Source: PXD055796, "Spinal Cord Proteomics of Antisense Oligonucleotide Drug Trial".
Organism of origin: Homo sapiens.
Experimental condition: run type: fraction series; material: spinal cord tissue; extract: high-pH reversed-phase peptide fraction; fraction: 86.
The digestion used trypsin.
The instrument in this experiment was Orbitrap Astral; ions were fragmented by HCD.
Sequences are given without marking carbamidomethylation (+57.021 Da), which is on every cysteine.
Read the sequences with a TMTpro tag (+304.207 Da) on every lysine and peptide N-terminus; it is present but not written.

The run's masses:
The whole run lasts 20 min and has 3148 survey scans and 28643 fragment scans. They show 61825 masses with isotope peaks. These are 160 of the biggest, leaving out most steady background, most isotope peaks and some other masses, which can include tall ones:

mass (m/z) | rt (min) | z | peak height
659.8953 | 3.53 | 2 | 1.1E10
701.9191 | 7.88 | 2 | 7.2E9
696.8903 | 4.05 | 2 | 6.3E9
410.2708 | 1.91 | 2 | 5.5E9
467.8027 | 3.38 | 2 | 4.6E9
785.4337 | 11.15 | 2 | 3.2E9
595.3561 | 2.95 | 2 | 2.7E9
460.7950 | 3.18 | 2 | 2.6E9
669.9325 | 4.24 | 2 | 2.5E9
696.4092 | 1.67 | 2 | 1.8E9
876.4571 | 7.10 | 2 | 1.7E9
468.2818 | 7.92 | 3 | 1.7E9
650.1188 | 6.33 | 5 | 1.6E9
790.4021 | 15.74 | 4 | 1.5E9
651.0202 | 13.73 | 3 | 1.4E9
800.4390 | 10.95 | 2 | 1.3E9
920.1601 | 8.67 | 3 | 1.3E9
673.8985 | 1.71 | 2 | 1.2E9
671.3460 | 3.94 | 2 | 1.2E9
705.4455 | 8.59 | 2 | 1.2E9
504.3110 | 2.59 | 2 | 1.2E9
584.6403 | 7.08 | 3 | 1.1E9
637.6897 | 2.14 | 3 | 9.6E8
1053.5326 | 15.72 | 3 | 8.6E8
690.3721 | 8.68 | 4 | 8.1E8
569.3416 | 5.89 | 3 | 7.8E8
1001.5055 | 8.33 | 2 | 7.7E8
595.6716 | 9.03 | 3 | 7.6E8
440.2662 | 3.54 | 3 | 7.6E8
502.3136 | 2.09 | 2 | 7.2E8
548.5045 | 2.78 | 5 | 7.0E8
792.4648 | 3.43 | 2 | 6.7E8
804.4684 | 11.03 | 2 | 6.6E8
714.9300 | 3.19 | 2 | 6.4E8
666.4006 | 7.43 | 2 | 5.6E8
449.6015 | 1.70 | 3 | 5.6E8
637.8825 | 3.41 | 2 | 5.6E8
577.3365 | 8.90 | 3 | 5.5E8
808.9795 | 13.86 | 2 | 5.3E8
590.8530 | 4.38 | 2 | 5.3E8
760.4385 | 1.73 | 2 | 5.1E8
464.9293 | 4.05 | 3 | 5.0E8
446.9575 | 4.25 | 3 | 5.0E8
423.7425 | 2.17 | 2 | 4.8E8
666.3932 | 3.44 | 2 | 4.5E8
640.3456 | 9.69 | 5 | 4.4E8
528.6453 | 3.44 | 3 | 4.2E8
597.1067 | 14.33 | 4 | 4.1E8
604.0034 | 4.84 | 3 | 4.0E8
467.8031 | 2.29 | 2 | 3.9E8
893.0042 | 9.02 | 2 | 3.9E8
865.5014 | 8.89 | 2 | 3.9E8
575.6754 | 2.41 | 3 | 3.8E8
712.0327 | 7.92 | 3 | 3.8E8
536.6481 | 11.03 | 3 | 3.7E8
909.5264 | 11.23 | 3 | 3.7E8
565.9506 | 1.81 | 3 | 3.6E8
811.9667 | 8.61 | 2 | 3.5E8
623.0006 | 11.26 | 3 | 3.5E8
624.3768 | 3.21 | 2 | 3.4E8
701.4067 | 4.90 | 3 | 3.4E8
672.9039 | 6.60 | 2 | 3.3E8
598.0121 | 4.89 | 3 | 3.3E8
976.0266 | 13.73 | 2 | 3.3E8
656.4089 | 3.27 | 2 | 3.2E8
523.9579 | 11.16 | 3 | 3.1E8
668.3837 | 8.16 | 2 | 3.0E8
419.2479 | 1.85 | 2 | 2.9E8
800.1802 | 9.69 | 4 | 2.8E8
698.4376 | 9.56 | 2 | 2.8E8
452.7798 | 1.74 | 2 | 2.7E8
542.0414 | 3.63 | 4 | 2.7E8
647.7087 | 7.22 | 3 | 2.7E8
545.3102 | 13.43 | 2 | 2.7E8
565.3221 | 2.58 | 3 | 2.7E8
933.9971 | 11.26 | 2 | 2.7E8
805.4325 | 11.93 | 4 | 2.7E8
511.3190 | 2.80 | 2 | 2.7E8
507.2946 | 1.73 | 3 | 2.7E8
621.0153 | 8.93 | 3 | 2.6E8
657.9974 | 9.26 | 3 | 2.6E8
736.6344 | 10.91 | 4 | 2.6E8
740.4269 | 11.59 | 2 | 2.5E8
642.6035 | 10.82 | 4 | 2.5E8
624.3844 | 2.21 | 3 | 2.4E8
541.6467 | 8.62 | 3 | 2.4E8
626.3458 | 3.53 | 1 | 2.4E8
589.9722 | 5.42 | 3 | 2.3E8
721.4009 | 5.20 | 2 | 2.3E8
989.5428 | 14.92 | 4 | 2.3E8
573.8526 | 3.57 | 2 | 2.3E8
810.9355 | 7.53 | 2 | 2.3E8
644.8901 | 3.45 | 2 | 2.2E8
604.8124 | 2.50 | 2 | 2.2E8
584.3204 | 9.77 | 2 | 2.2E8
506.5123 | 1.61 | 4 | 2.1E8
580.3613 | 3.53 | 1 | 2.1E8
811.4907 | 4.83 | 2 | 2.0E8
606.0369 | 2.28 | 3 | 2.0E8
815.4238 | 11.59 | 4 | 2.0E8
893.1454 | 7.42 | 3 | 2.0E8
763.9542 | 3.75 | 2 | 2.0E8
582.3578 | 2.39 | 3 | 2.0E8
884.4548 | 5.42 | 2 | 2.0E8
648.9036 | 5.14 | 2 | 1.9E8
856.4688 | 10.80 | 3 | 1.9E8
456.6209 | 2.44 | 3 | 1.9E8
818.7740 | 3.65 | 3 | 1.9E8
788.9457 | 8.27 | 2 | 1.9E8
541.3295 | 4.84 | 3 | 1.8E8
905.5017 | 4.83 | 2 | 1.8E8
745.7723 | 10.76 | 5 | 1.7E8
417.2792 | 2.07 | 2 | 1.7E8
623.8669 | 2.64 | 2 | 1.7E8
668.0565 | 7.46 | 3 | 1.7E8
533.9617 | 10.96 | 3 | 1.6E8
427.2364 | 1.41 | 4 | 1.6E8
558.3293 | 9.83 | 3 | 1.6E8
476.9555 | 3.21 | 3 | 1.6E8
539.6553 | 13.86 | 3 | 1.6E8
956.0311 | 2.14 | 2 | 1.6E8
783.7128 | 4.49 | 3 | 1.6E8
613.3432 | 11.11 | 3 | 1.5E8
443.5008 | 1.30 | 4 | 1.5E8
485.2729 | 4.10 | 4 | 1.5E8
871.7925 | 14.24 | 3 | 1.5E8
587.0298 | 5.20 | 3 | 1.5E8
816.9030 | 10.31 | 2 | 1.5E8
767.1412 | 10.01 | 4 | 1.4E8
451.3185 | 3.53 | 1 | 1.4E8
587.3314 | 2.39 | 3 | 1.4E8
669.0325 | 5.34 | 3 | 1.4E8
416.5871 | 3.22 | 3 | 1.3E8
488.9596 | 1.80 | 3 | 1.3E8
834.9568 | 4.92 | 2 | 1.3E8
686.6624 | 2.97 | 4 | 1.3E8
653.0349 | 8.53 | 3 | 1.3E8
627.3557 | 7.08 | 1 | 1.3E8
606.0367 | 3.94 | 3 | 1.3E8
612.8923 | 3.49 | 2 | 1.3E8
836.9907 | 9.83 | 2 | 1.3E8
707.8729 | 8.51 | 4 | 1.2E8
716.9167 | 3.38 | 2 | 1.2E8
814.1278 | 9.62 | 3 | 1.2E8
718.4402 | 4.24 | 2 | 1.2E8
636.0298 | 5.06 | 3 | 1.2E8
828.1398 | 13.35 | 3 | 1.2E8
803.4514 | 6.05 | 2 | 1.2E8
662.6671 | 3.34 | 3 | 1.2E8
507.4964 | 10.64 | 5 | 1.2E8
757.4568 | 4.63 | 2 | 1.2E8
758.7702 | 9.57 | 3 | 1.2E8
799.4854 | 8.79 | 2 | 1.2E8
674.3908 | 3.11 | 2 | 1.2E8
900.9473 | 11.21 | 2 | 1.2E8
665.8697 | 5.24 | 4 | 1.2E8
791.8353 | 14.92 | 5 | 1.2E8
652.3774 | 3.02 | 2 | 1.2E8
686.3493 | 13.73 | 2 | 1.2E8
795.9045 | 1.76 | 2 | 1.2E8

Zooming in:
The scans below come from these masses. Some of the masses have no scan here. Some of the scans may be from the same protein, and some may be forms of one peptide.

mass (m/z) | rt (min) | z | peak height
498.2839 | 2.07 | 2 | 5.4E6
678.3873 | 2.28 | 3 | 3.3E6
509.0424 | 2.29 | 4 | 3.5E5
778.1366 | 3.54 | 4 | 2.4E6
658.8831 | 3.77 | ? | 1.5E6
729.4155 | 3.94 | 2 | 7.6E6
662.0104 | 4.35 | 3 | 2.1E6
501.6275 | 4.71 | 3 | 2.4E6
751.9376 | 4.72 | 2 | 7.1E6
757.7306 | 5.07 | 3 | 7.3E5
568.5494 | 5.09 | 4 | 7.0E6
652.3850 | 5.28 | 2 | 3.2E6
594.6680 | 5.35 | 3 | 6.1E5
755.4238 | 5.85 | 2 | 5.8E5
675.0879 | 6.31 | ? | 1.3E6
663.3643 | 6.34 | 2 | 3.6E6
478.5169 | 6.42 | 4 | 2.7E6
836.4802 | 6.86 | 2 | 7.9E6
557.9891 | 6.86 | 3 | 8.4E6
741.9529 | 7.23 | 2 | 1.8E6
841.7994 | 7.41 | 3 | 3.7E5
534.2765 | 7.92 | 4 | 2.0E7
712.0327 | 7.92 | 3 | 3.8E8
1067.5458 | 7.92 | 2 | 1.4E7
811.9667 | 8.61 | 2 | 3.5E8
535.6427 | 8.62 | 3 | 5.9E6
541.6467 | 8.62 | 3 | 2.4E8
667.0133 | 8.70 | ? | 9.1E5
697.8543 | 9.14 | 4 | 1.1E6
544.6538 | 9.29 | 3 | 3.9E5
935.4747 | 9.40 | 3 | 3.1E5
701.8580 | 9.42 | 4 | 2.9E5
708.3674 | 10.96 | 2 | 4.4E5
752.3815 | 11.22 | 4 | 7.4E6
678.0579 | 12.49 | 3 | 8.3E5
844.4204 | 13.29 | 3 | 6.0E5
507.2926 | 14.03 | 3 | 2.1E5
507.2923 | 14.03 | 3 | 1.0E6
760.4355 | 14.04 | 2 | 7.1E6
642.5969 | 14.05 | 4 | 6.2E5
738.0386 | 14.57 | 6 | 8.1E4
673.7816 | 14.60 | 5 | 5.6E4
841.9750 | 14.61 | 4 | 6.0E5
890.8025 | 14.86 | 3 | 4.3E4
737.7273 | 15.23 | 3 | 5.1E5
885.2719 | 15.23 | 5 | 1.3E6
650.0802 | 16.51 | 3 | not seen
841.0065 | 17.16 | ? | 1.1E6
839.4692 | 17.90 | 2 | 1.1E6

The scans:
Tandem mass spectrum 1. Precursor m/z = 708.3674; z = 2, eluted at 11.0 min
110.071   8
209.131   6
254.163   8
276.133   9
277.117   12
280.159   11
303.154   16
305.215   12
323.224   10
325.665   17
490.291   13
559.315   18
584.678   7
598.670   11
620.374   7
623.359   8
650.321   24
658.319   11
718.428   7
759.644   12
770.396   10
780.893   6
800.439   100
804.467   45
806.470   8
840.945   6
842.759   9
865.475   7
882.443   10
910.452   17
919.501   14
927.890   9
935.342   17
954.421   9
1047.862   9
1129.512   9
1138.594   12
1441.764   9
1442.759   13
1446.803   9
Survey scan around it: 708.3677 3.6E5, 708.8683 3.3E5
Likeliest peptide: ANCPYIVQF (toss-up)
From: Serine hydrolase RBBP9 (RBBP9, O75884), if the peptide is right
Peak assignments: {"b3": 650.321, "b5": 910.452, "b2": 490.291, "tag ion": 305.215, "y2-NH3": 277.117, "a5": 882.443, "y2-H2O": 276.133}

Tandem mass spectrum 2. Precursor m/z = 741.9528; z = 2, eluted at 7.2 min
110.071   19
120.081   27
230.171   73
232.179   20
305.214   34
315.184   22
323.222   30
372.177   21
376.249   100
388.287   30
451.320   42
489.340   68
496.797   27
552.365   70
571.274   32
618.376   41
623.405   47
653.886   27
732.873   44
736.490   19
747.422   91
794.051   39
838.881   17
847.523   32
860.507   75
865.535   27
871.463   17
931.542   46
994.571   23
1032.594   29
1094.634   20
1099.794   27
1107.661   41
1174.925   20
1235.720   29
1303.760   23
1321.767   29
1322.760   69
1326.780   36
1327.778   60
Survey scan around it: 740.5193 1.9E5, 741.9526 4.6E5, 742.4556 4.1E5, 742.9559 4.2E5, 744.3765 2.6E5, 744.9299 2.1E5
Likeliest peptide: ALEELATK (near certain)
From: Tubulin polymerization-promoting protein family member 3 (TPPP3, Q9BW30)
Peak assignments: {"b1": 376.249, "b4": 747.422, "b5": 860.507, "y2": 552.365, "b2": 489.340, "y3": 623.405, "b6": 931.542, "y1": 451.320, "b3": 618.376, "y7": 1107.661, "tag ion": 305.214, "y5-H2O": 847.523, "b7": 1032.594, "y5": 865.535, "y6": 994.571, "internal LEE": 372.177, "y4": 736.490}

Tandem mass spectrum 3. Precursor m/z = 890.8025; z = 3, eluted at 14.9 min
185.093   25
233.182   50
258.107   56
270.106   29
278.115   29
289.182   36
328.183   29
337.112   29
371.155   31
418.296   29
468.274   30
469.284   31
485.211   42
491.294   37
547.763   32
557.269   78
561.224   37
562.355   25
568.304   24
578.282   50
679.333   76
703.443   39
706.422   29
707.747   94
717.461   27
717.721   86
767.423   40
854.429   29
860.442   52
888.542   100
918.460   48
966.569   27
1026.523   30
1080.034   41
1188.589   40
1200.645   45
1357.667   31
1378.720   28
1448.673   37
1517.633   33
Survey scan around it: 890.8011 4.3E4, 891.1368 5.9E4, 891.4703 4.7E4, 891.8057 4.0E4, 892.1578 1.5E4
Likeliest peptide: YSSDVQEMILSSATADRIPIAV (toss-up)
From: Stalled ribosome sensor GCN1 (GCN1, Q92616), if the peptide is right
Peak assignments: {"y12": 1200.645, "b17++": 1080.034, "y9-H2O++": 469.284, "b9": 1357.667, "b1": 468.274}

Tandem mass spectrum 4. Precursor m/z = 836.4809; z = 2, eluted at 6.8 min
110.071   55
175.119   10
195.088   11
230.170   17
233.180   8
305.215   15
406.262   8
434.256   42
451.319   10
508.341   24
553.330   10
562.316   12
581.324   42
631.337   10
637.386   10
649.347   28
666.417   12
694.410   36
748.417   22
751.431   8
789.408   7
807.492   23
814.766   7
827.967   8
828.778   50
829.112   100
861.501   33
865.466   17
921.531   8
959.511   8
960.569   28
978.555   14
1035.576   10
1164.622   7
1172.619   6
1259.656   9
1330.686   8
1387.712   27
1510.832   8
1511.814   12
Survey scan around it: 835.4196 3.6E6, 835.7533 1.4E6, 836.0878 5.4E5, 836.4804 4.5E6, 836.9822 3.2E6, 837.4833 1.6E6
Likeliest peptide: EFILNNEGK (near certain)
From: Formin-like protein 2 (FMNL2, Q96PY5)
Peak assignments: {"b1": 434.256, "b2": 581.324, "b3": 694.410, "y2": 508.341, "b4": 807.492, "y5": 865.466, "tag ion": 305.215, "y6": 978.555, "a3": 666.417, "y1": 451.319, "b6": 1035.576, "y3": 637.386, "a2": 553.330, "a1": 406.262, "y4": 751.431, "p-NH3++": 827.967, "b5": 921.531, "b7": 1164.622}

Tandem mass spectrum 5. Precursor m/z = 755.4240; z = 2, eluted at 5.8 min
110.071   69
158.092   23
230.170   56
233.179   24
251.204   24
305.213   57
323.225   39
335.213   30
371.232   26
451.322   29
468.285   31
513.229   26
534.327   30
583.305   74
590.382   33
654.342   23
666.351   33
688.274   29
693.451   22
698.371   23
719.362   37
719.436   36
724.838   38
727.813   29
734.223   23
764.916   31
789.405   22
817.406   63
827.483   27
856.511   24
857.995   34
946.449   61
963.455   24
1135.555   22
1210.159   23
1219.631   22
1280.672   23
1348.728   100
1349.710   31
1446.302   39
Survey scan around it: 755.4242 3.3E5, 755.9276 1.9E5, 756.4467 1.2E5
Likeliest peptide: YDAYELK (near certain)
From: Annexin A5 (ANXA5, P08758)
Peak assignments: {"b2": 583.305, "b4": 817.406, "b5": 946.449, "tag ion": 305.213, "y1": 451.322, "y4": 856.511, "b3": 654.342, "y3": 693.451}

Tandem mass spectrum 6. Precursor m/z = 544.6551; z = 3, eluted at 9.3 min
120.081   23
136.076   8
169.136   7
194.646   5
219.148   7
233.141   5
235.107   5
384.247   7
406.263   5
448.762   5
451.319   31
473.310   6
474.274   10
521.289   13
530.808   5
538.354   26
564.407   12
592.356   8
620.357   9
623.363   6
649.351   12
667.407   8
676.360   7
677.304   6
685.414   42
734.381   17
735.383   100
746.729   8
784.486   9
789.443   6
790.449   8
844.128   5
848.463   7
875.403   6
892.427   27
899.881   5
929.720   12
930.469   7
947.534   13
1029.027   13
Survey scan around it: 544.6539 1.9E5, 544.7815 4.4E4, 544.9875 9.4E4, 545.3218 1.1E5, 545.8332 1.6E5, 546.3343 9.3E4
Likeliest peptide: TDVDIVFSK (near certain)
From: Tubulin polymerization-promoting protein family member 3 (TPPP3, Q9BW30) (or a close relative)
Peak assignments: {"b4": 735.383, "y3": 685.414, "y1": 451.319, "y2": 538.354, "imm. F": 120.081, "b2": 521.289, "b6": 947.534, "y4": 784.486, "b3": 620.357, "y3-H2O": 667.407, "a3": 592.356, "b5": 848.463, "internal FS": 235.107, "b1": 406.263}

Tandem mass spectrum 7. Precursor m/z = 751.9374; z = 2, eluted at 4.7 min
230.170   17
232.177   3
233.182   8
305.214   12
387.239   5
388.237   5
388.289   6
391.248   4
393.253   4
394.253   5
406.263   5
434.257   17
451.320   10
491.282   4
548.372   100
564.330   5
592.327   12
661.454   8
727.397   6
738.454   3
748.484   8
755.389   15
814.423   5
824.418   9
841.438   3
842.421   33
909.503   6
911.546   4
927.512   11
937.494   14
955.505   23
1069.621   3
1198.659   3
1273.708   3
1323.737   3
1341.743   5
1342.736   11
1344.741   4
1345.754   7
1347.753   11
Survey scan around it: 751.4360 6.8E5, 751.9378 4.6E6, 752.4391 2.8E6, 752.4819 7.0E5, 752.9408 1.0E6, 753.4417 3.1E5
Likeliest peptide: EGTYSLPK (near certain)
From: Ganglioside GM2 activator (GM2A, P17900)
Peak assignments: {"y2": 548.372, "b5": 842.421, "b6": 955.505, "b1": 434.257, "b4": 755.389, "b6-H2O": 937.494, "tag ion": 305.214, "b3": 592.327, "a6": 927.512, "y1": 451.320, "b5-H2O": 824.418, "y3": 661.454, "y4": 748.484, "a4": 727.397, "a3": 564.330, "a1": 406.263, "a5": 814.423, "y5": 911.546, "b2": 491.282, "y7": 1069.621}

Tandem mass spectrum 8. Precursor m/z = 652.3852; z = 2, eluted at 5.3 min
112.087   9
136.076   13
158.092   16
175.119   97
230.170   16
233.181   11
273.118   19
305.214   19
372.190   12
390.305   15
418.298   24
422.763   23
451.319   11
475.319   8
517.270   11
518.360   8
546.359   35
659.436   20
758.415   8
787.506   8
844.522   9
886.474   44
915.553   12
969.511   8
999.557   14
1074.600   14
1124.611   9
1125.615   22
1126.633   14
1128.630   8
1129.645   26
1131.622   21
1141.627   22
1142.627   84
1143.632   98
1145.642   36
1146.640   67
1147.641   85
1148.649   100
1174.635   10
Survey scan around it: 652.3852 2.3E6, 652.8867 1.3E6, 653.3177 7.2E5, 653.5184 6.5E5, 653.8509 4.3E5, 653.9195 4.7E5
Likeliest peptide: IGALQGAVDR (near certain)
From: Conserved oligomeric Golgi complex subunit 5 (COG5, Q9UP83)
Peak assignments: {"y1": 175.119, "y9": 886.474, "b3": 546.359, "b9": 1129.645, "b1": 418.298, "b4": 659.436, "tag ion": 305.214, "y2-NH3": 273.118, "y1-NH3": 158.092, "a1": 390.305, "b7": 915.553, "y3-NH3": 372.190, "y5": 517.270, "b6": 844.522, "imm. R-NH3": 112.087, "b5": 787.506, "a3": 518.360, "b2": 475.319, "y7": 758.415}

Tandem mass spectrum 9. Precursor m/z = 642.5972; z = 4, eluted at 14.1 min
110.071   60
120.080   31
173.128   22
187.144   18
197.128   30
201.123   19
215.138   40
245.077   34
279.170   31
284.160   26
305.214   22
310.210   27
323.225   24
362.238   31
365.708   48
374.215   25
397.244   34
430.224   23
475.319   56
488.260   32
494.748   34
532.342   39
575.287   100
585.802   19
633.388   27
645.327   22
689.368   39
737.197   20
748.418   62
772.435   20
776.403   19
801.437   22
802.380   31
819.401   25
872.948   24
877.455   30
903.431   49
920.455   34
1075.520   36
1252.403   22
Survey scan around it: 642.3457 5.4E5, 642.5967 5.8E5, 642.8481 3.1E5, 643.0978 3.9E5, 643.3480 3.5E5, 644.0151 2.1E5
Likeliest peptide: GLGTDEESILTLLTSRSN(deam)AQR as its M+1 isotope (very likely)
From: Annexin A5 (ANXA5, P08758)
Peak assignments: {"b5": 748.418, "b2": 475.319, "y8-NH3": 903.431, "b3": 532.342, "b8-H2O": 1075.520, "y8": 920.455, "y7-NH3": 802.380, "b1": 362.238, "b6": 877.455, "b4": 633.388, "y3": 374.215, "y7": 819.401, "y17+++": 645.327, "tag ion": 305.214, "y14-NH3++": 772.435}

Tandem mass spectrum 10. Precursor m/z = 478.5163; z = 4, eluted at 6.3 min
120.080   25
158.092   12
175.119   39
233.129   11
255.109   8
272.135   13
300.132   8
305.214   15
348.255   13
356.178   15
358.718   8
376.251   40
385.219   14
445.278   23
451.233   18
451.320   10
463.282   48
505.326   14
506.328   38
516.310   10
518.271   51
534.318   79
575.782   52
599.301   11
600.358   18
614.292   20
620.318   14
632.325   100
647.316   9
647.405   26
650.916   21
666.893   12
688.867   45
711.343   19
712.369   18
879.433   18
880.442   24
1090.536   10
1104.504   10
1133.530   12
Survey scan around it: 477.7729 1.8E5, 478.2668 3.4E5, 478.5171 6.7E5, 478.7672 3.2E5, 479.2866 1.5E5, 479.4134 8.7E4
Likeliest peptide: ASALIDRPAPYFER as its M+1 isotope (near certain)
From: Band 4.1-like protein 3 (EPB41L3, Q9Y2J2)
Peak assignments: {"y10++": 632.325, "b3": 534.318, "y9++": 575.782, "y8++": 518.271, "b2": 463.282, "y11++": 688.867, "b1": 376.251, "y1": 175.119, "a3": 506.328, "b4": 647.405, "imm. F": 120.080, "y7 M+1": 880.442, "b2-H2O": 445.278, "y4": 614.292, "y5": 711.343, "y7": 879.433, "b9++": 600.358, "y3": 451.233, "tag ion": 305.214, "y5++": 356.178, "internal IDR": 385.219, "a1": 348.255, "internal DR": 272.135, "y1-NH3": 158.092, "y9-NH3": 1133.530, "b7++": 516.310}

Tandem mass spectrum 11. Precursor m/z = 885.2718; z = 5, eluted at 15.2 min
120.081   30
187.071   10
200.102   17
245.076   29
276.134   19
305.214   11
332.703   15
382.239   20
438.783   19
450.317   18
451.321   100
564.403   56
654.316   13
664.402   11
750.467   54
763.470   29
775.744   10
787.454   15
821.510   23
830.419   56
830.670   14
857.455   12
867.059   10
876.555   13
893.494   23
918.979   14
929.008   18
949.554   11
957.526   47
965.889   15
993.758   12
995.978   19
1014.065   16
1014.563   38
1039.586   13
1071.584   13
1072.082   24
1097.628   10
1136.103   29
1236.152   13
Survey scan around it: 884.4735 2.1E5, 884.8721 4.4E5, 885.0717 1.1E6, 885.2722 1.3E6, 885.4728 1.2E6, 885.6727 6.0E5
Likeliest peptide: M(ox)LVVLLQANRDPDAGIDEAQVEQDAQALFQAGELK as its M+2 isotope (very likely)
From: Annexin A5 (ANXA5, P08758)
Peak assignments: {"y1": 451.321, "y2": 564.403, "y4": 750.467, "b15++": 957.526, "b16++ M+1": 1014.563, "imm. F": 120.081, "internal DE": 245.076, "b4": 763.470, "b18++": 1136.103, "b17++ M+1": 1072.082, "y5": 821.510, "b13++": 893.494, "internal FQ": 276.134, "b14++": 929.008, "internal QA": 200.102, "b16++": 1014.065, "b11++": 787.454, "b5": 876.555, "b17++": 1071.584, "b3": 664.402, "y6": 949.554, "tag ion": 305.214, "internal DA": 187.071}

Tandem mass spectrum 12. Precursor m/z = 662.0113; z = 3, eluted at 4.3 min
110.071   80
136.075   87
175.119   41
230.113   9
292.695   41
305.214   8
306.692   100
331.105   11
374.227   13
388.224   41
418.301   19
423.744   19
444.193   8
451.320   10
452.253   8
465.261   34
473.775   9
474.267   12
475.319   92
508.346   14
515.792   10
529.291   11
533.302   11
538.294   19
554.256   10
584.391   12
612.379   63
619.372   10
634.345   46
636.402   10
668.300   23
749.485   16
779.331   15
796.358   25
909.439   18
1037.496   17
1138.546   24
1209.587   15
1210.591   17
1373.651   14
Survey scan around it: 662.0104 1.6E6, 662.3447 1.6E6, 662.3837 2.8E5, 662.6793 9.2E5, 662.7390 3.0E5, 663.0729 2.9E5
Likeliest peptide: LGHYATQLQNTYDR (near certain)
From: Signal transducer and activator of transcription 5B (STAT5B, P51692)
Peak assignments: {"b3++": 306.692, "b2": 475.319, "imm. Y": 136.075, "imm. H": 110.071, "b3": 612.379, "b4++": 388.224, "y1": 175.119, "b6-H2O++": 465.261, "y6": 796.358, "y9": 1138.546, "y5": 668.300, "b1": 418.301, "b5++": 423.744, "b7++": 538.294, "y7": 909.439, "y10 M+1": 1210.591, "y8": 1037.496, "y6-NH3": 779.331, "y10": 1209.587, "b6++": 474.267, "b7-H2O++": 529.291, "y4": 554.256, "internal TQ": 230.113, "tag ion": 305.214}

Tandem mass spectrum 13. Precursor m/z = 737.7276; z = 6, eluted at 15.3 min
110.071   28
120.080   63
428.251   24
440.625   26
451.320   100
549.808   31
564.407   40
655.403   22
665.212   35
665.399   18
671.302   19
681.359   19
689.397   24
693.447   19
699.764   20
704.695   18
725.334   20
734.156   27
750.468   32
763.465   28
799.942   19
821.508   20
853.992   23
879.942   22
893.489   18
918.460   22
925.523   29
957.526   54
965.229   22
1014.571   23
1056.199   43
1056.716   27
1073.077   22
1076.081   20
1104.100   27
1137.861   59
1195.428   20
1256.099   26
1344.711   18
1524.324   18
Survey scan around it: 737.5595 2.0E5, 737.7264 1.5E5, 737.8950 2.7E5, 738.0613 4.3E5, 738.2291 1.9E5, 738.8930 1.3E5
Likeliest peptide: M(ox)LVVLLQANRDPDAGIDEAQVEQDAQALFQAGELK as its M+1 isotope (toss-up)
From: Annexin A5 (ANXA5, P08758), if the peptide is right
Peak assignments: {"y1": 451.320, "imm. F": 120.080, "b15++": 957.526, "y2": 564.407, "y4": 750.468, "b4": 763.465, "y5": 821.508, "y3": 693.447, "b13++": 893.489}

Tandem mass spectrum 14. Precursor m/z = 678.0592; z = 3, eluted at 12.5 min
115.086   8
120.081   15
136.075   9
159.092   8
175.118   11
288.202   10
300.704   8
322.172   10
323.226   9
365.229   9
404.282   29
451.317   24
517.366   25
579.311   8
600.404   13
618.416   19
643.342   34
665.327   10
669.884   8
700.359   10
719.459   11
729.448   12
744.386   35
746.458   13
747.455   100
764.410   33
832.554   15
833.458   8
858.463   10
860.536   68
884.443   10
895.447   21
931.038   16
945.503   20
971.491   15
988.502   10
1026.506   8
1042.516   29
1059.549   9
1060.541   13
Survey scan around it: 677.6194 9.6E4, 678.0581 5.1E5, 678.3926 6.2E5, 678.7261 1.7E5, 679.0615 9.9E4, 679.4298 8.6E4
Likeliest peptide: VLTEIIASR(cit)TPEELR (very likely)
From: Annexin A5 (ANXA5, P08758)
Peak assignments: {"b4": 747.455, "b5": 860.536, "y6": 744.386, "y5": 643.342, "y9-NH3": 1042.516, "b1": 404.282, "b2": 517.366, "b3": 618.416, "b3-H2O": 600.404, "b4-H2O": 729.448, "y1": 175.118, "a4": 719.459, "y8": 988.502, "y7-NH3": 884.443, "y2": 288.202, "y5++": 322.172, "y9": 1059.549}

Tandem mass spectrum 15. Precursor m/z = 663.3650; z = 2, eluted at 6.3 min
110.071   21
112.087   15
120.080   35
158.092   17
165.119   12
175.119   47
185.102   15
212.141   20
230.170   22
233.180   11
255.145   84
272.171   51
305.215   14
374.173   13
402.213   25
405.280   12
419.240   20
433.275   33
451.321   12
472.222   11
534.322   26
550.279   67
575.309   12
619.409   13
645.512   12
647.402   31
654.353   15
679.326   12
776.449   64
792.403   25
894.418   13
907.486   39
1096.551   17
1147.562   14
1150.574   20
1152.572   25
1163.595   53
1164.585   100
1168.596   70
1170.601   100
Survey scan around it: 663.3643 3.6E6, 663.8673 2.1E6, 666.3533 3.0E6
Likeliest peptide: QTLEMFPR (near certain)
From: Ceruloplasmin (CP, P00450)
Peak assignments: {"y2-NH3": 255.145, "y4": 550.279, "b4": 776.449, "y2": 272.171, "y1": 175.119, "b5": 907.486, "imm. F": 120.080, "b1": 433.275, "b3": 647.402, "b2": 534.322, "y3-NH3": 402.213, "y6": 792.403, "y3": 419.240, "y1-NH3": 158.092, "p-H2O++": 654.353, "imm. R-NH3": 112.087, "tag ion": 305.215, "a3": 619.409, "internal LEM": 374.173, "a1": 405.280, "y5": 679.326}

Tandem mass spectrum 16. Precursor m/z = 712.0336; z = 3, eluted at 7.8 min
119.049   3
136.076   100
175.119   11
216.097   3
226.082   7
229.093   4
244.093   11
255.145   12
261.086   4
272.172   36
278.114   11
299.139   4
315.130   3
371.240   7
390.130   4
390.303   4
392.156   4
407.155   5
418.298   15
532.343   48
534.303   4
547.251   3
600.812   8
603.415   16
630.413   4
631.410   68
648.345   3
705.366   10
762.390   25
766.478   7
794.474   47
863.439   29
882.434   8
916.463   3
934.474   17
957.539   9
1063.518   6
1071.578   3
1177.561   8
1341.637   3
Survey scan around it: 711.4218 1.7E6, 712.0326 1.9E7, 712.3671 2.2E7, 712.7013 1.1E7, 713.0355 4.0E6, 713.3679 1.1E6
Likeliest peptide: INVYYNEATGGNYVPR (near certain)
From: Tubulin beta-4A chain (TUBB4A, P04350)
Peak assignments: {"imm. Y": 136.076, "b3": 631.410, "b2": 532.343, "b4": 794.474, "y2": 272.172, "y8": 863.439, "y7": 762.390, "y9": 934.474, "a3": 603.415, "b1": 418.298, "y2-NH3": 255.145, "internal NE": 244.093, "y1": 175.119, "internal YN": 278.114, "y6": 705.366, "b5": 957.539, "y11": 1177.561, "y3": 371.240, "internal NE-H2O": 226.082, "a4": 766.478, "y10": 1063.518, "internal YNE": 407.155, "y4": 534.303, "internal GGN": 229.093, "a1": 390.303, "internal GGNY": 392.156, "b6": 1071.578, "y9-H2O": 916.463, "y5": 648.345, "internal TGG": 216.097, "internal NEA": 315.130}

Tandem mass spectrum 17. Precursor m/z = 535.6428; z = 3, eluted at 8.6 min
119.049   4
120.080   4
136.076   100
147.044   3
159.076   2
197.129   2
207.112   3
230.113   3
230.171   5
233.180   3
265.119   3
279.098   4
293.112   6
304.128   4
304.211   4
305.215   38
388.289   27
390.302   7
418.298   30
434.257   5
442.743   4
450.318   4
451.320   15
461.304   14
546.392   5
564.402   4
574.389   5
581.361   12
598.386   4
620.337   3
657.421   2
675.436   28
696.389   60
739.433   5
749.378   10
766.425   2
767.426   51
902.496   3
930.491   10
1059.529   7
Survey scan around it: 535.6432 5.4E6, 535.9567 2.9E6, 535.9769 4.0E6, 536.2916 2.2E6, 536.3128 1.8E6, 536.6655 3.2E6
Likeliest peptide: LYDAYE(-h2o)LK (likely)
From: Annexin A5 (ANXA5, P08758), if the peptide is right
Peak assignments: {"imm. Y": 136.076, "b3": 696.389, "b4": 767.426, "tag ion": 305.215, "b1": 418.298, "y3": 675.436, "y1": 451.320, "b2": 581.361, "b5": 930.491, "a1": 390.302, "y2-H2O": 546.392, "a4": 739.433, "internal YD": 279.098, "y2": 564.402, "a5": 902.496, "y3-H2O": 657.421}

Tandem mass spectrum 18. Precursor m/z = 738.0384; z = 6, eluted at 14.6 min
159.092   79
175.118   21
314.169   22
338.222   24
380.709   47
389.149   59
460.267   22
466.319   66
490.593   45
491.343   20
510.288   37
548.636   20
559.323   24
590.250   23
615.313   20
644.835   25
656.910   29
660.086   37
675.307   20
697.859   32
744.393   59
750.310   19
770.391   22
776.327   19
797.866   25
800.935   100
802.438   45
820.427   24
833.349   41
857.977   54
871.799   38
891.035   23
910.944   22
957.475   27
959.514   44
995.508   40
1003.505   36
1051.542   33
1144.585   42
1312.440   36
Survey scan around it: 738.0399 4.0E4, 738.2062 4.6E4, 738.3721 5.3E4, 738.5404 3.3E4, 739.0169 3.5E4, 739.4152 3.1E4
Likeliest peptide: IMRPTDVPDTGLLCDLLWSDPDKDVQGWGENDR as its M+1 isotope (very likely)
From: Serine/threonine-protein phosphatase PP1-beta catalytic subunit (PPP1CB, P62140)
Peak assignments: {"b12++": 800.935, "imm. W": 159.092, "internal LCD": 389.149, "b11++": 744.393, "y7": 833.349, "b16++": 1051.542, "b7++": 559.323, "y5": 590.250, "y1": 175.118, "y6": 776.327}

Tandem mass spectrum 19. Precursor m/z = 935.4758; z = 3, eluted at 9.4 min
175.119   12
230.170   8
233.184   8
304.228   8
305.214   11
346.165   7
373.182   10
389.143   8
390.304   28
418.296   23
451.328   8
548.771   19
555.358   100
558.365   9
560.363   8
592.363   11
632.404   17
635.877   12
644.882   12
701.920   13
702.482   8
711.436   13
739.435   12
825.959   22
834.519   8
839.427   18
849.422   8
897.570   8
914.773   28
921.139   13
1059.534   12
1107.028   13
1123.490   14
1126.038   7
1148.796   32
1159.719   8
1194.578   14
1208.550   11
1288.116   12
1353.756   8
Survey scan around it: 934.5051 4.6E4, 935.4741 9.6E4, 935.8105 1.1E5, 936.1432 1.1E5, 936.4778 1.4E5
Likeliest peptide: LSSFSWDNCDEGKDPAVIR (very likely)
From: Ganglioside GM2 activator (GM2A, P17900)
Peak assignments: {"y5": 555.358, "a1": 390.304, "b1": 418.296, "y12++": 839.427, "y16++": 1107.028, "a4": 711.436, "y9-H2O++": 635.877, "y9++": 644.882, "b4": 739.435, "y1": 175.119, "b3": 592.363, "tag ion": 305.214, "internal SWD": 389.143, "y8": 1159.719}

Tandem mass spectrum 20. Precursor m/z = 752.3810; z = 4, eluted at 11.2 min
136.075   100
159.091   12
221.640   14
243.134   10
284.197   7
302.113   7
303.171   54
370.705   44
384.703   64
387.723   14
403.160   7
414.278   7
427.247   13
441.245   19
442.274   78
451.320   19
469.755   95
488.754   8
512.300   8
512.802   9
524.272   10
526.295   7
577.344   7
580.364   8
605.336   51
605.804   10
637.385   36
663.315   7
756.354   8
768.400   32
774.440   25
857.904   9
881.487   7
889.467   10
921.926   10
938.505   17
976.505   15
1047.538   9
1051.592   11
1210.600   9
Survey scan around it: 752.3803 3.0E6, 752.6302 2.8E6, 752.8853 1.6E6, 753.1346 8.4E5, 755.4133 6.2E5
Likeliest peptide: HYYIGIIETTWDYASDHGEK (near certain)
From: Ceruloplasmin (CP, P00450)
Peak assignments: {"imm. Y": 136.075, "b5++": 469.755, "b1": 442.274, "b3++": 384.703, "b2++": 303.171, "b2": 605.336, "y3": 637.385, "b3": 768.400, "y4": 774.440, "b4++": 441.245, "y1": 451.320, "b5": 938.505, "y6": 976.505, "b1++": 221.640, "y4++": 387.723, "imm. W": 159.091, "b6": 1051.592, "internal IE": 243.134, "y8++": 605.804, "y7++": 524.272, "y5": 889.467, "y13++": 921.926, "y7": 1047.538, "y8": 1210.600, "y6++": 488.754, "y2": 580.364, "y10++": 756.354, "a1": 414.278, "internal WD": 302.113, "internal TWD": 403.160, "b4": 881.487, "y9++": 663.315, "a2": 577.344, "internal IGI": 284.197, "b6++": 526.295}

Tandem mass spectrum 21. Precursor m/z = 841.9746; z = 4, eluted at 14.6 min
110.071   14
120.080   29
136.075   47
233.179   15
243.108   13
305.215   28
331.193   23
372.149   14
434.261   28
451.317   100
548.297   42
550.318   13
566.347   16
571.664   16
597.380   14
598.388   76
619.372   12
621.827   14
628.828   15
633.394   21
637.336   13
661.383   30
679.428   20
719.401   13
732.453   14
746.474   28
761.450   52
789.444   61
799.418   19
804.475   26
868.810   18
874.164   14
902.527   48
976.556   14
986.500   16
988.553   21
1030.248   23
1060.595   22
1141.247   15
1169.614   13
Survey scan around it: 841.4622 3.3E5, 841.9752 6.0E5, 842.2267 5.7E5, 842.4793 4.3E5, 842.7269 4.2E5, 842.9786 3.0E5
Likeliest peptide: ENLQLNQETEAIKEELLYFK (very likely)
From: N-acetyltaurine hydrolase (PTER, Q96BW5)
Peak assignments: {"y1": 451.317, "y2": 598.388, "b4": 789.444, "y3": 761.450, "b5": 902.527, "imm. Y": 136.075, "b2": 548.297, "b3": 661.383, "imm. F": 120.080, "tag ion": 305.215, "b1": 434.261, "internal EAIK": 746.474, "internal IKEE": 804.475, "b13++": 1060.595, "a3": 633.394, "internal NQE": 372.149, "internal NQ": 243.108, "y6-NH3++": 550.318}

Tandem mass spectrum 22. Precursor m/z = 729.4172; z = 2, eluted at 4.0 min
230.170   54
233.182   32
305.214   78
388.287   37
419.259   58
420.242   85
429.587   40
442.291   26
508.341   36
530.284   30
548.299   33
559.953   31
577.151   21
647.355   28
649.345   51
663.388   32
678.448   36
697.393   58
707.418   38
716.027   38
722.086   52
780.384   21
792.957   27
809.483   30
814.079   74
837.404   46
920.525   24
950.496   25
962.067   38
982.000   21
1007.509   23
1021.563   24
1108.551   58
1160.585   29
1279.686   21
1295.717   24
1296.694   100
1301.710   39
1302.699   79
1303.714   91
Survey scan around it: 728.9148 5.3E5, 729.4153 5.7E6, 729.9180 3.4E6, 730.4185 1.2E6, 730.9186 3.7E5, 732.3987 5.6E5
Likeliest peptide: DQTMGLGK (near certain)
From: Advillin (AVIL, O75366)
Peak assignments: {"b1": 420.242, "tag ion": 305.214, "b3": 649.345, "b5": 837.404, "y4": 678.448, "y2": 508.341, "b2": 548.299, "y5": 809.483, "b2-H2O": 530.284, "b6": 950.496, "y7-NH3": 1021.563, "b7": 1007.509, "b4": 780.384}

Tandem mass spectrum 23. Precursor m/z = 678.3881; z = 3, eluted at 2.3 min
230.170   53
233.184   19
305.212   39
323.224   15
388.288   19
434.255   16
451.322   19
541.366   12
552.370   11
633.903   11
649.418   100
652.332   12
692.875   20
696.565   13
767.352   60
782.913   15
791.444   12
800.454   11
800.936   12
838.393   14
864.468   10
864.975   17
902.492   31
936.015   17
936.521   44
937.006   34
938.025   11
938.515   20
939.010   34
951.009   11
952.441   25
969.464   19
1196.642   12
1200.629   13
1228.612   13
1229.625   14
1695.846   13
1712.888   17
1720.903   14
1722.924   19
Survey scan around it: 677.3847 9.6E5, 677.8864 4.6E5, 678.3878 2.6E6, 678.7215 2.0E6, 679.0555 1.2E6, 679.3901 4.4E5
Likeliest peptide: ESMDANKPTK (near certain)
From: Growth arrest-specific protein 2 (GAS2, O43903)
Peak assignments: {"y3": 649.418, "b4": 767.352, "tag ion": 305.212, "b6": 952.441, "b7++": 692.875, "y1": 451.322, "b1": 434.255, "b9-H2O++": 782.913, "b5": 838.393, "y9-H2O++": 791.444, "y4++": 541.366, "b3": 652.332, "y9++": 800.454, "y6++": 633.903, "y2": 552.370}

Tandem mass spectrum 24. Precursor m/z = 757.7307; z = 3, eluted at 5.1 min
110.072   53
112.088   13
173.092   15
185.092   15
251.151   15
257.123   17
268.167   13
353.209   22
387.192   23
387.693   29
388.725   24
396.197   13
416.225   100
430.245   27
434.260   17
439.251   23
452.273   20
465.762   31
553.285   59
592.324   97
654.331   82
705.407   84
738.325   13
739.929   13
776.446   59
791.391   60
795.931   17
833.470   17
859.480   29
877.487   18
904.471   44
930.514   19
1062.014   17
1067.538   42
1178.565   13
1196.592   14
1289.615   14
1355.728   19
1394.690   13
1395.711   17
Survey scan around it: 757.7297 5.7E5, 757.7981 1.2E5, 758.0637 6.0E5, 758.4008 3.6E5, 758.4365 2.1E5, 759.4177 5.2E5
Likeliest peptide: ESALATAQQYLHTHPSGR (near certain)
From: Advillin (AVIL, O75366)
Peak assignments: {"y4": 416.225, "b3": 592.324, "b4": 705.407, "y6": 654.331, "y7": 791.391, "y5": 553.285, "b5": 776.446, "imm. H": 110.072, "y8": 904.471, "y9": 1067.538, "b6-H2O": 859.480, "y7-H2O++": 387.192, "b7-H2O": 930.514, "b6": 877.487, "internal QQ": 257.123, "b1": 434.260, "internal AT": 173.092, "internal PS": 185.092, "internal LH": 251.151, "y12": 1394.690, "y7++": 396.197, "y10-NH3": 1178.565, "imm. R-NH3": 112.088}

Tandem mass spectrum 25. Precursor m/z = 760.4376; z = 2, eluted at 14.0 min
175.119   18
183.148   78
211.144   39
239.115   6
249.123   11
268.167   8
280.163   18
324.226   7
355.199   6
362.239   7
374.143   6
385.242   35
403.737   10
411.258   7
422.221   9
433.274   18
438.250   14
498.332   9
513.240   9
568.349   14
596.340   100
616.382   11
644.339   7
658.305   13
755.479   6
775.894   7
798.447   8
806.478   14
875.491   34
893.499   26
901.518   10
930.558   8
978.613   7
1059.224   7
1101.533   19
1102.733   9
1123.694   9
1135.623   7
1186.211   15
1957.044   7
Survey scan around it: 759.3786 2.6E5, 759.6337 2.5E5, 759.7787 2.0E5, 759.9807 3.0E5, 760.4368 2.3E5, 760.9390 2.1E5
Likeliest peptide: GAYPLSIEPIGV (near certain)
From: Ceruloplasmin (CP, P00450)
Peak assignments: {"b3": 596.340, "y4": 385.242, "b6-H2O": 875.491, "b6": 893.499, "b2": 433.274, "b5": 806.478, "a3": 568.349, "internal PIG": 268.167, "b1": 362.239, "internal PLSI": 411.258, "b8": 1135.623}

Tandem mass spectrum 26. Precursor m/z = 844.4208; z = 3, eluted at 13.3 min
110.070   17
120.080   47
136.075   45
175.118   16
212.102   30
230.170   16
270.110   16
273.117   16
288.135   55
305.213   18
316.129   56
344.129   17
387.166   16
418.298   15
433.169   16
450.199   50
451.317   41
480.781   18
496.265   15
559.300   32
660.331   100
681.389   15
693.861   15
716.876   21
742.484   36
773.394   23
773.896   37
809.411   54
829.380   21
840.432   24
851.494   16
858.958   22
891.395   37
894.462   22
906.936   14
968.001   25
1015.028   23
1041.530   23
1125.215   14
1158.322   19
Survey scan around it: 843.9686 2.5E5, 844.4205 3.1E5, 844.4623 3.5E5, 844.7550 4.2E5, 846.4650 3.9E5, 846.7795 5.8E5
Likeliest peptide: QTFIGHESDINAVAFFPNGY (near certain)
From: Guanine nucleotide-binding protein G(I)/G(S)/G(T) subunit beta-2 (GNB2, P62879)
Peak assignments: {"b9++": 660.331, "b12++": 809.411, "y4": 450.199, "imm. F": 120.080, "imm. Y": 136.075, "b11++": 773.896, "b7++": 559.300, "internal PN": 212.102, "b15++": 968.001, "b16++": 1041.530, "b13++": 858.958, "b14++": 894.462, "b10++": 716.876, "tag ion": 305.213, "imm. H": 110.070, "b5": 851.494, "y4-NH3": 433.169, "b3": 681.389}

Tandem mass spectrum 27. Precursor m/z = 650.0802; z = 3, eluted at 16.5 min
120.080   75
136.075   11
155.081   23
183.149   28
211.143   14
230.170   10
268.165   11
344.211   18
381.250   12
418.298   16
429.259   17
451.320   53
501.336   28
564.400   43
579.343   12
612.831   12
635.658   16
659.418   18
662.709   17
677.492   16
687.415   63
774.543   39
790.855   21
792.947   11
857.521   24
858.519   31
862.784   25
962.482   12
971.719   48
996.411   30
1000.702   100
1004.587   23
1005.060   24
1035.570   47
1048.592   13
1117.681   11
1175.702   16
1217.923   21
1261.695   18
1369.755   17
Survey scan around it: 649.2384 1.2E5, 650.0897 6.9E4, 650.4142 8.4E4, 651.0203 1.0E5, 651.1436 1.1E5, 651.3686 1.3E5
Likeliest peptide: PVWLGFLGPIIK (near certain)
From: Ceruloplasmin (CP, P00450)
Peak assignments: {"imm. F": 120.080, "b3": 687.415, "y1": 451.320, "y2": 564.400, "y4": 774.543, "b2": 501.336, "b5": 857.521, "b6": 1004.587, "a3": 659.418, "y3": 677.492, "internal LGPI": 381.250, "b7": 1117.681, "internal LGP": 268.165}

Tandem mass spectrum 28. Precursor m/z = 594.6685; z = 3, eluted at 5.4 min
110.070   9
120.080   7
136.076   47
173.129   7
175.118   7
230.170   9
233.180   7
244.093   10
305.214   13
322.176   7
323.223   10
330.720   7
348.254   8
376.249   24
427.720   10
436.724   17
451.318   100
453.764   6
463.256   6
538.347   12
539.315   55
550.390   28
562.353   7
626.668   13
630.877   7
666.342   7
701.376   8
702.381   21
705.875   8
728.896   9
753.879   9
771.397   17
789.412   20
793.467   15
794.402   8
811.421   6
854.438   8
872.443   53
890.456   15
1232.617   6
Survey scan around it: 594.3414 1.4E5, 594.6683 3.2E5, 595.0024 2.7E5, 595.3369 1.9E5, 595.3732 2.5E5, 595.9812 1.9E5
Likeliest peptide: AYYSTVDQVK (near certain)
From: Ceruloplasmin (CP, P00450)
Peak assignments: {"y1": 451.318, "b2": 539.315, "b5-H2O": 872.443, "imm. Y": 136.076, "y2": 550.390, "b1": 376.249, "b3": 702.381, "b4": 789.412, "b4-H2O": 771.397, "b5": 890.456, "y4": 793.467, "tag ion": 305.214, "internal DQ": 244.093, "a1": 348.254, "b8": 1232.617}

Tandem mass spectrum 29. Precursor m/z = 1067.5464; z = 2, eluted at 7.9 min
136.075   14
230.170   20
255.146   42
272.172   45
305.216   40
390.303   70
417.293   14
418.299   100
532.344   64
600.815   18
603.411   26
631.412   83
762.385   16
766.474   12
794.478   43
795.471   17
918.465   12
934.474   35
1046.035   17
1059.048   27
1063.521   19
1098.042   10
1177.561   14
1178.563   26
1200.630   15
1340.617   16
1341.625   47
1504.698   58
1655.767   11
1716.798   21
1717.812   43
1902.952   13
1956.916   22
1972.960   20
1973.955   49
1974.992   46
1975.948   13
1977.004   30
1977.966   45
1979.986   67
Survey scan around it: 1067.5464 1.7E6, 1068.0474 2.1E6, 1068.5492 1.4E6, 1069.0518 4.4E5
Same neutral mass as scan 16, at another charge and at about the same time. Recurring here: that scan's b2, b3, b4, y2, y7, y9, y10 and y11.
Likeliest peptide: INVYYNEATGGNYVPR (near certain)
From: Tubulin beta-4A chain (TUBB4A, P04350)
Peak assignments: {"b1": 418.299, "b3": 631.412, "a1": 390.303, "b2": 532.344, "y2": 272.172, "b4": 794.478, "y15 M+1": 1717.812, "y2-NH3": 255.146, "tag ion": 305.216, "y9": 934.474, "p-NH3++": 1059.048, "a3": 603.411, "y15": 1716.798, "y10": 1063.521, "y12": 1340.617, "y7": 762.385, "b7": 1200.630, "y11": 1177.561, "imm. Y": 136.075}

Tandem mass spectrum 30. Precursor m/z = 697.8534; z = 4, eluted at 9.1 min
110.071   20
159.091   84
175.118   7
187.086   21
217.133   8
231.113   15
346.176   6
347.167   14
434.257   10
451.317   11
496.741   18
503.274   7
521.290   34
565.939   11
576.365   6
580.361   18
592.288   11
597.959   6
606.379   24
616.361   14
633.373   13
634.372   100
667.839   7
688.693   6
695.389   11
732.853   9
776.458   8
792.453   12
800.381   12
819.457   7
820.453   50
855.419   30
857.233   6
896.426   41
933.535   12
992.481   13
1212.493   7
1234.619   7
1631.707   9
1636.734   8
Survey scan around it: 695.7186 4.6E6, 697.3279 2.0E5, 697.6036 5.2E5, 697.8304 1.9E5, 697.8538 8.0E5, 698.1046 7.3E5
Likeliest peptide: ESIWLPFM(ox)ETELHCDEK (very likely)
From: Serine hydrolase RBBP9 (RBBP9, O75884)
Peak assignments: {"b3": 634.372, "imm. W": 159.091, "b4": 820.453, "b2": 521.290, "y4": 855.419, "a3": 606.379, "imm. H": 110.071, "y5++": 496.741, "y2": 580.361, "b3-H2O": 616.361, "y5": 992.481, "b5": 933.535, "a4": 792.453, "y1": 451.317, "y3": 695.389, "b1": 434.257, "y9++": 732.853, "b2-H2O": 503.274, "y7": 1234.619}

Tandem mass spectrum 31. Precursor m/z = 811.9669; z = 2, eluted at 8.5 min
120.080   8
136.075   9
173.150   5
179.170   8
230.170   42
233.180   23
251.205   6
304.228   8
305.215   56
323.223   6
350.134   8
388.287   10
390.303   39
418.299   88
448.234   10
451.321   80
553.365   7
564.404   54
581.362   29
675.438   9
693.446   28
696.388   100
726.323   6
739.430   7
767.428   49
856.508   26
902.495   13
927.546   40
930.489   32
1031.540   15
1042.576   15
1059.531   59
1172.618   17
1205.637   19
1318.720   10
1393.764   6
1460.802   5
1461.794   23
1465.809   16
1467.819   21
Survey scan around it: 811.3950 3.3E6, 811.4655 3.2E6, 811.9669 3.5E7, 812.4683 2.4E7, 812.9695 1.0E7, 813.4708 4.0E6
Compared with scan 5, this peptide measures about 113.09 Da heavier. Recurring here: scan 5's y1, y3 and y4. Moved by the same mass: that scan's b2 to 696.388 (b3 here), b3 to 767.428 (b4 here), b4 to 930.489 (b5 here), b5 to 1059.531 (b6 here).
Likeliest peptide: LYDAYELK (near certain)
From: Annexin A5 (ANXA5, P08758)
Peak assignments: {"b3": 696.388, "b1": 418.299, "y1": 451.321, "b6": 1059.531, "tag ion": 305.215, "y2": 564.404, "b4": 767.428, "y5": 927.546, "a1": 390.303, "b5": 930.489, "b2": 581.362, "y3": 693.446, "y4": 856.508, "y7": 1205.637, "b7": 1172.618, "a6": 1031.540, "y6": 1042.576, "a5": 902.495, "imm. Y": 136.075, "y3-H2O": 675.438, "internal YDA": 350.134, "a2": 553.365, "a4": 739.430}

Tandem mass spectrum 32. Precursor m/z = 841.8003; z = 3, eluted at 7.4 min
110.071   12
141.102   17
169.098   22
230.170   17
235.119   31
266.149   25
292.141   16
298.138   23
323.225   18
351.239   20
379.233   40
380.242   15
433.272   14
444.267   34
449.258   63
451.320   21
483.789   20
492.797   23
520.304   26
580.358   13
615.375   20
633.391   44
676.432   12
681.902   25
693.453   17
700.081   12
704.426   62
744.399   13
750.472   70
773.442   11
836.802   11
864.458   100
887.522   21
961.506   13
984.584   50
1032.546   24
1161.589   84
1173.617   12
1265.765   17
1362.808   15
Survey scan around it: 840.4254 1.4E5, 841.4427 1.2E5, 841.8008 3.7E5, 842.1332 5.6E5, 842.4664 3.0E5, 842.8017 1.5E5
Likeliest peptide: QSLACPAEPPALPHGLEK (near certain)
From: Protein Shroom2 (SHROOM2, Q13796)
Peak assignments: {"b5": 864.458, "b8": 1161.589, "y4": 750.472, "b4": 704.426, "y6": 984.584, "b3": 633.391, "internal PPAL": 379.233, "y5++": 444.267, "internal PH": 235.119, "b2": 520.304, "y10++": 681.902, "internal PPA": 266.149, "b7": 1032.546, "internal PAE": 298.138, "y6++": 492.797, "internal PA": 169.098, "y5": 887.522, "y1": 451.320, "b3-H2O": 615.375, "y6-H2O++": 483.789, "internal PA-CO": 141.102, "y3": 693.453, "y9": 1265.765, "internal PHG": 292.141, "y10": 1362.808, "b1": 433.272, "y2": 580.358, "b6": 961.506, "y3-NH3": 676.432, "imm. H": 110.071, "y12-NH3++": 773.442}

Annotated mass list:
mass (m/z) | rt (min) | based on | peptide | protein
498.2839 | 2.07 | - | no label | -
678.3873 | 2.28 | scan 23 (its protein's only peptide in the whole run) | ESMDANKPTK | GAS2 (rests on one peptide)
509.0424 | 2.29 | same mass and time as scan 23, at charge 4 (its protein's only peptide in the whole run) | ESMDANKPTK | GAS2 (rests on one peptide)
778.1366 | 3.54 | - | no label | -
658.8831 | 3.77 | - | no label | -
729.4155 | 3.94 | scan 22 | DQTMGLGK | AVIL
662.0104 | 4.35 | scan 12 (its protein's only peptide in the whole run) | LGHYATQLQNTYDR | STAT5B (rests on one peptide)
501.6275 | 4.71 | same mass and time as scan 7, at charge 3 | EGTYSLPK | GM2A
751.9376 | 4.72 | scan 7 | EGTYSLPK | GM2A
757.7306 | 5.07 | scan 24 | ESALATAQQYLHTHPSGR | AVIL
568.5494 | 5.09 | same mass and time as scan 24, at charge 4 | ESALATAQQYLHTHPSGR | AVIL
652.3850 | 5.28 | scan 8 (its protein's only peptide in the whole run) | IGALQGAVDR | COG5 (rests on one peptide)
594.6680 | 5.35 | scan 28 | AYYSTVDQVK | CP
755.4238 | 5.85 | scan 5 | YDAYELK | ANXA5
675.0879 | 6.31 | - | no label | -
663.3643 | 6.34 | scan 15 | QTLEMFPR | CP
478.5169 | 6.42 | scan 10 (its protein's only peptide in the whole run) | ASALIDRPAPYFER as its M+1 isotope | EPB41L3 (rests on one peptide)
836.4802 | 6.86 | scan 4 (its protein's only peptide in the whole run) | EFILNNEGK | FMNL2 (rests on one peptide)
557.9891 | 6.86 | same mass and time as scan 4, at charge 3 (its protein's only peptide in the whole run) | EFILNNEGK | FMNL2 (rests on one peptide)
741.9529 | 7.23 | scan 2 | ALEELATK | TPPP3
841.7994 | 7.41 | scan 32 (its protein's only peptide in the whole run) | QSLACPAEPPALPHGLEK | SHROOM2 (rests on one peptide)
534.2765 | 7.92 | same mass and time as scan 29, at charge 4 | INVYYNEATGGNYVPR | TUBB4A
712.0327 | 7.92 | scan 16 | INVYYNEATGGNYVPR | TUBB4A
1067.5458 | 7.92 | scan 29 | INVYYNEATGGNYVPR | TUBB4A
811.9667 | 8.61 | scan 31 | LYDAYELK | ANXA5
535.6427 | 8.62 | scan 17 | LYDAYE(-h2o)LK (uncertain) | ANXA5, if the peptide is right
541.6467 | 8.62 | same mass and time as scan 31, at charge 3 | LYDAYELK | ANXA5
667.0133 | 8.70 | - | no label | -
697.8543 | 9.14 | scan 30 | ESIWLPFM(ox)ETELHCDEK | RBBP9
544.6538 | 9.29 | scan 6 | TDVDIVFSK | TPPP3 (or a close relative)
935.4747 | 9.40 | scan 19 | LSSFSWDNCDEGKDPAVIR | GM2A
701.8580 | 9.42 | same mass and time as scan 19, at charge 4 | LSSFSWDNCDEGKDPAVIR | GM2A
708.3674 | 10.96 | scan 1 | ANCPYIVQF (only a guess) | RBBP9, if the peptide is right
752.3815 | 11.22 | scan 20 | HYYIGIIETTWDYASDHGEK | CP
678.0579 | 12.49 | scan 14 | VLTEIIASR(cit)TPEELR | ANXA5
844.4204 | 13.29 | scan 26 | QTFIGHESDINAVAFFPNGY | GNB2
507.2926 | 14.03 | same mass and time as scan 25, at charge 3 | GAYPLSIEPIGV | CP
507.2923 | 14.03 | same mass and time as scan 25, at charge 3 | GAYPLSIEPIGV | CP
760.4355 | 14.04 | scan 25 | GAYPLSIEPIGV | CP
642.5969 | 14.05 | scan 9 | GLGTDEESILTLLTSRSN(deam)AQR as its M+1 isotope | ANXA5
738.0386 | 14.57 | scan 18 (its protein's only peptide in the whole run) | IMRPTDVPDTGLLCDLLWSDPDKDVQGWGENDR as its M+1 isotope | PPP1CB (rests on one peptide)
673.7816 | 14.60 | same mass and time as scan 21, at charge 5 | ENLQLNQETEAIKEELLYFK | PTER
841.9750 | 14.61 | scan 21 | ENLQLNQETEAIKEELLYFK | PTER
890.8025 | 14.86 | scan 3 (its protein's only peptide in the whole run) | YSSDVQEMILSSATADRIPIAV (uncertain) | GCN1, if the peptide is right (rests on one peptide)
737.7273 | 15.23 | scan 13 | M(ox)LVVLLQANRDPDAGIDEAQVEQDAQALFQAGELK as its M+1 isotope (uncertain) | ANXA5, if the peptide is right
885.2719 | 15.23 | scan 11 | M(ox)LVVLLQANRDPDAGIDEAQVEQDAQALFQAGELK as its M+2 isotope | ANXA5
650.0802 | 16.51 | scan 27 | PVWLGFLGPIIK | CP
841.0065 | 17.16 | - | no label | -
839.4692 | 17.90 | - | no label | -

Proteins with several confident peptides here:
- Scans 2 and 6: 2 peptides of Tubulin polymerization-promoting protein family member 3 (TPPP3, Q9BW30). These scans cover residues 53-61 and 78-85 of its 176 residues. 1 of the peptides could also come from a close relative.
- Scans 5, 9, 11, 14 and 31: 5 peptides of Annexin A5 (ANXA5, P08758). These scans cover residues 30-50, 90-97, 109-123 and 152-186 of its 320 residues. Scans 13 and 17 may belong here too.
- Scans 7 and 19: 2 peptides of Ganglioside GM2 activator (GM2A, P17900). These scans cover residues 31-49 and 142-149 of its 193 residues.
- Scans 15, 20, 25, 27 and 28: 5 peptides of Ceruloplasmin (CP, P00450). These scans cover residues 23-42, 87-98, 469-480, 878-887 and 1024-1031 of its 1065 residues.
- Scans 22 and 24: 2 peptides of Advillin (AVIL, O75366). These scans cover residues 350-357 and 669-686 of its 819 residues.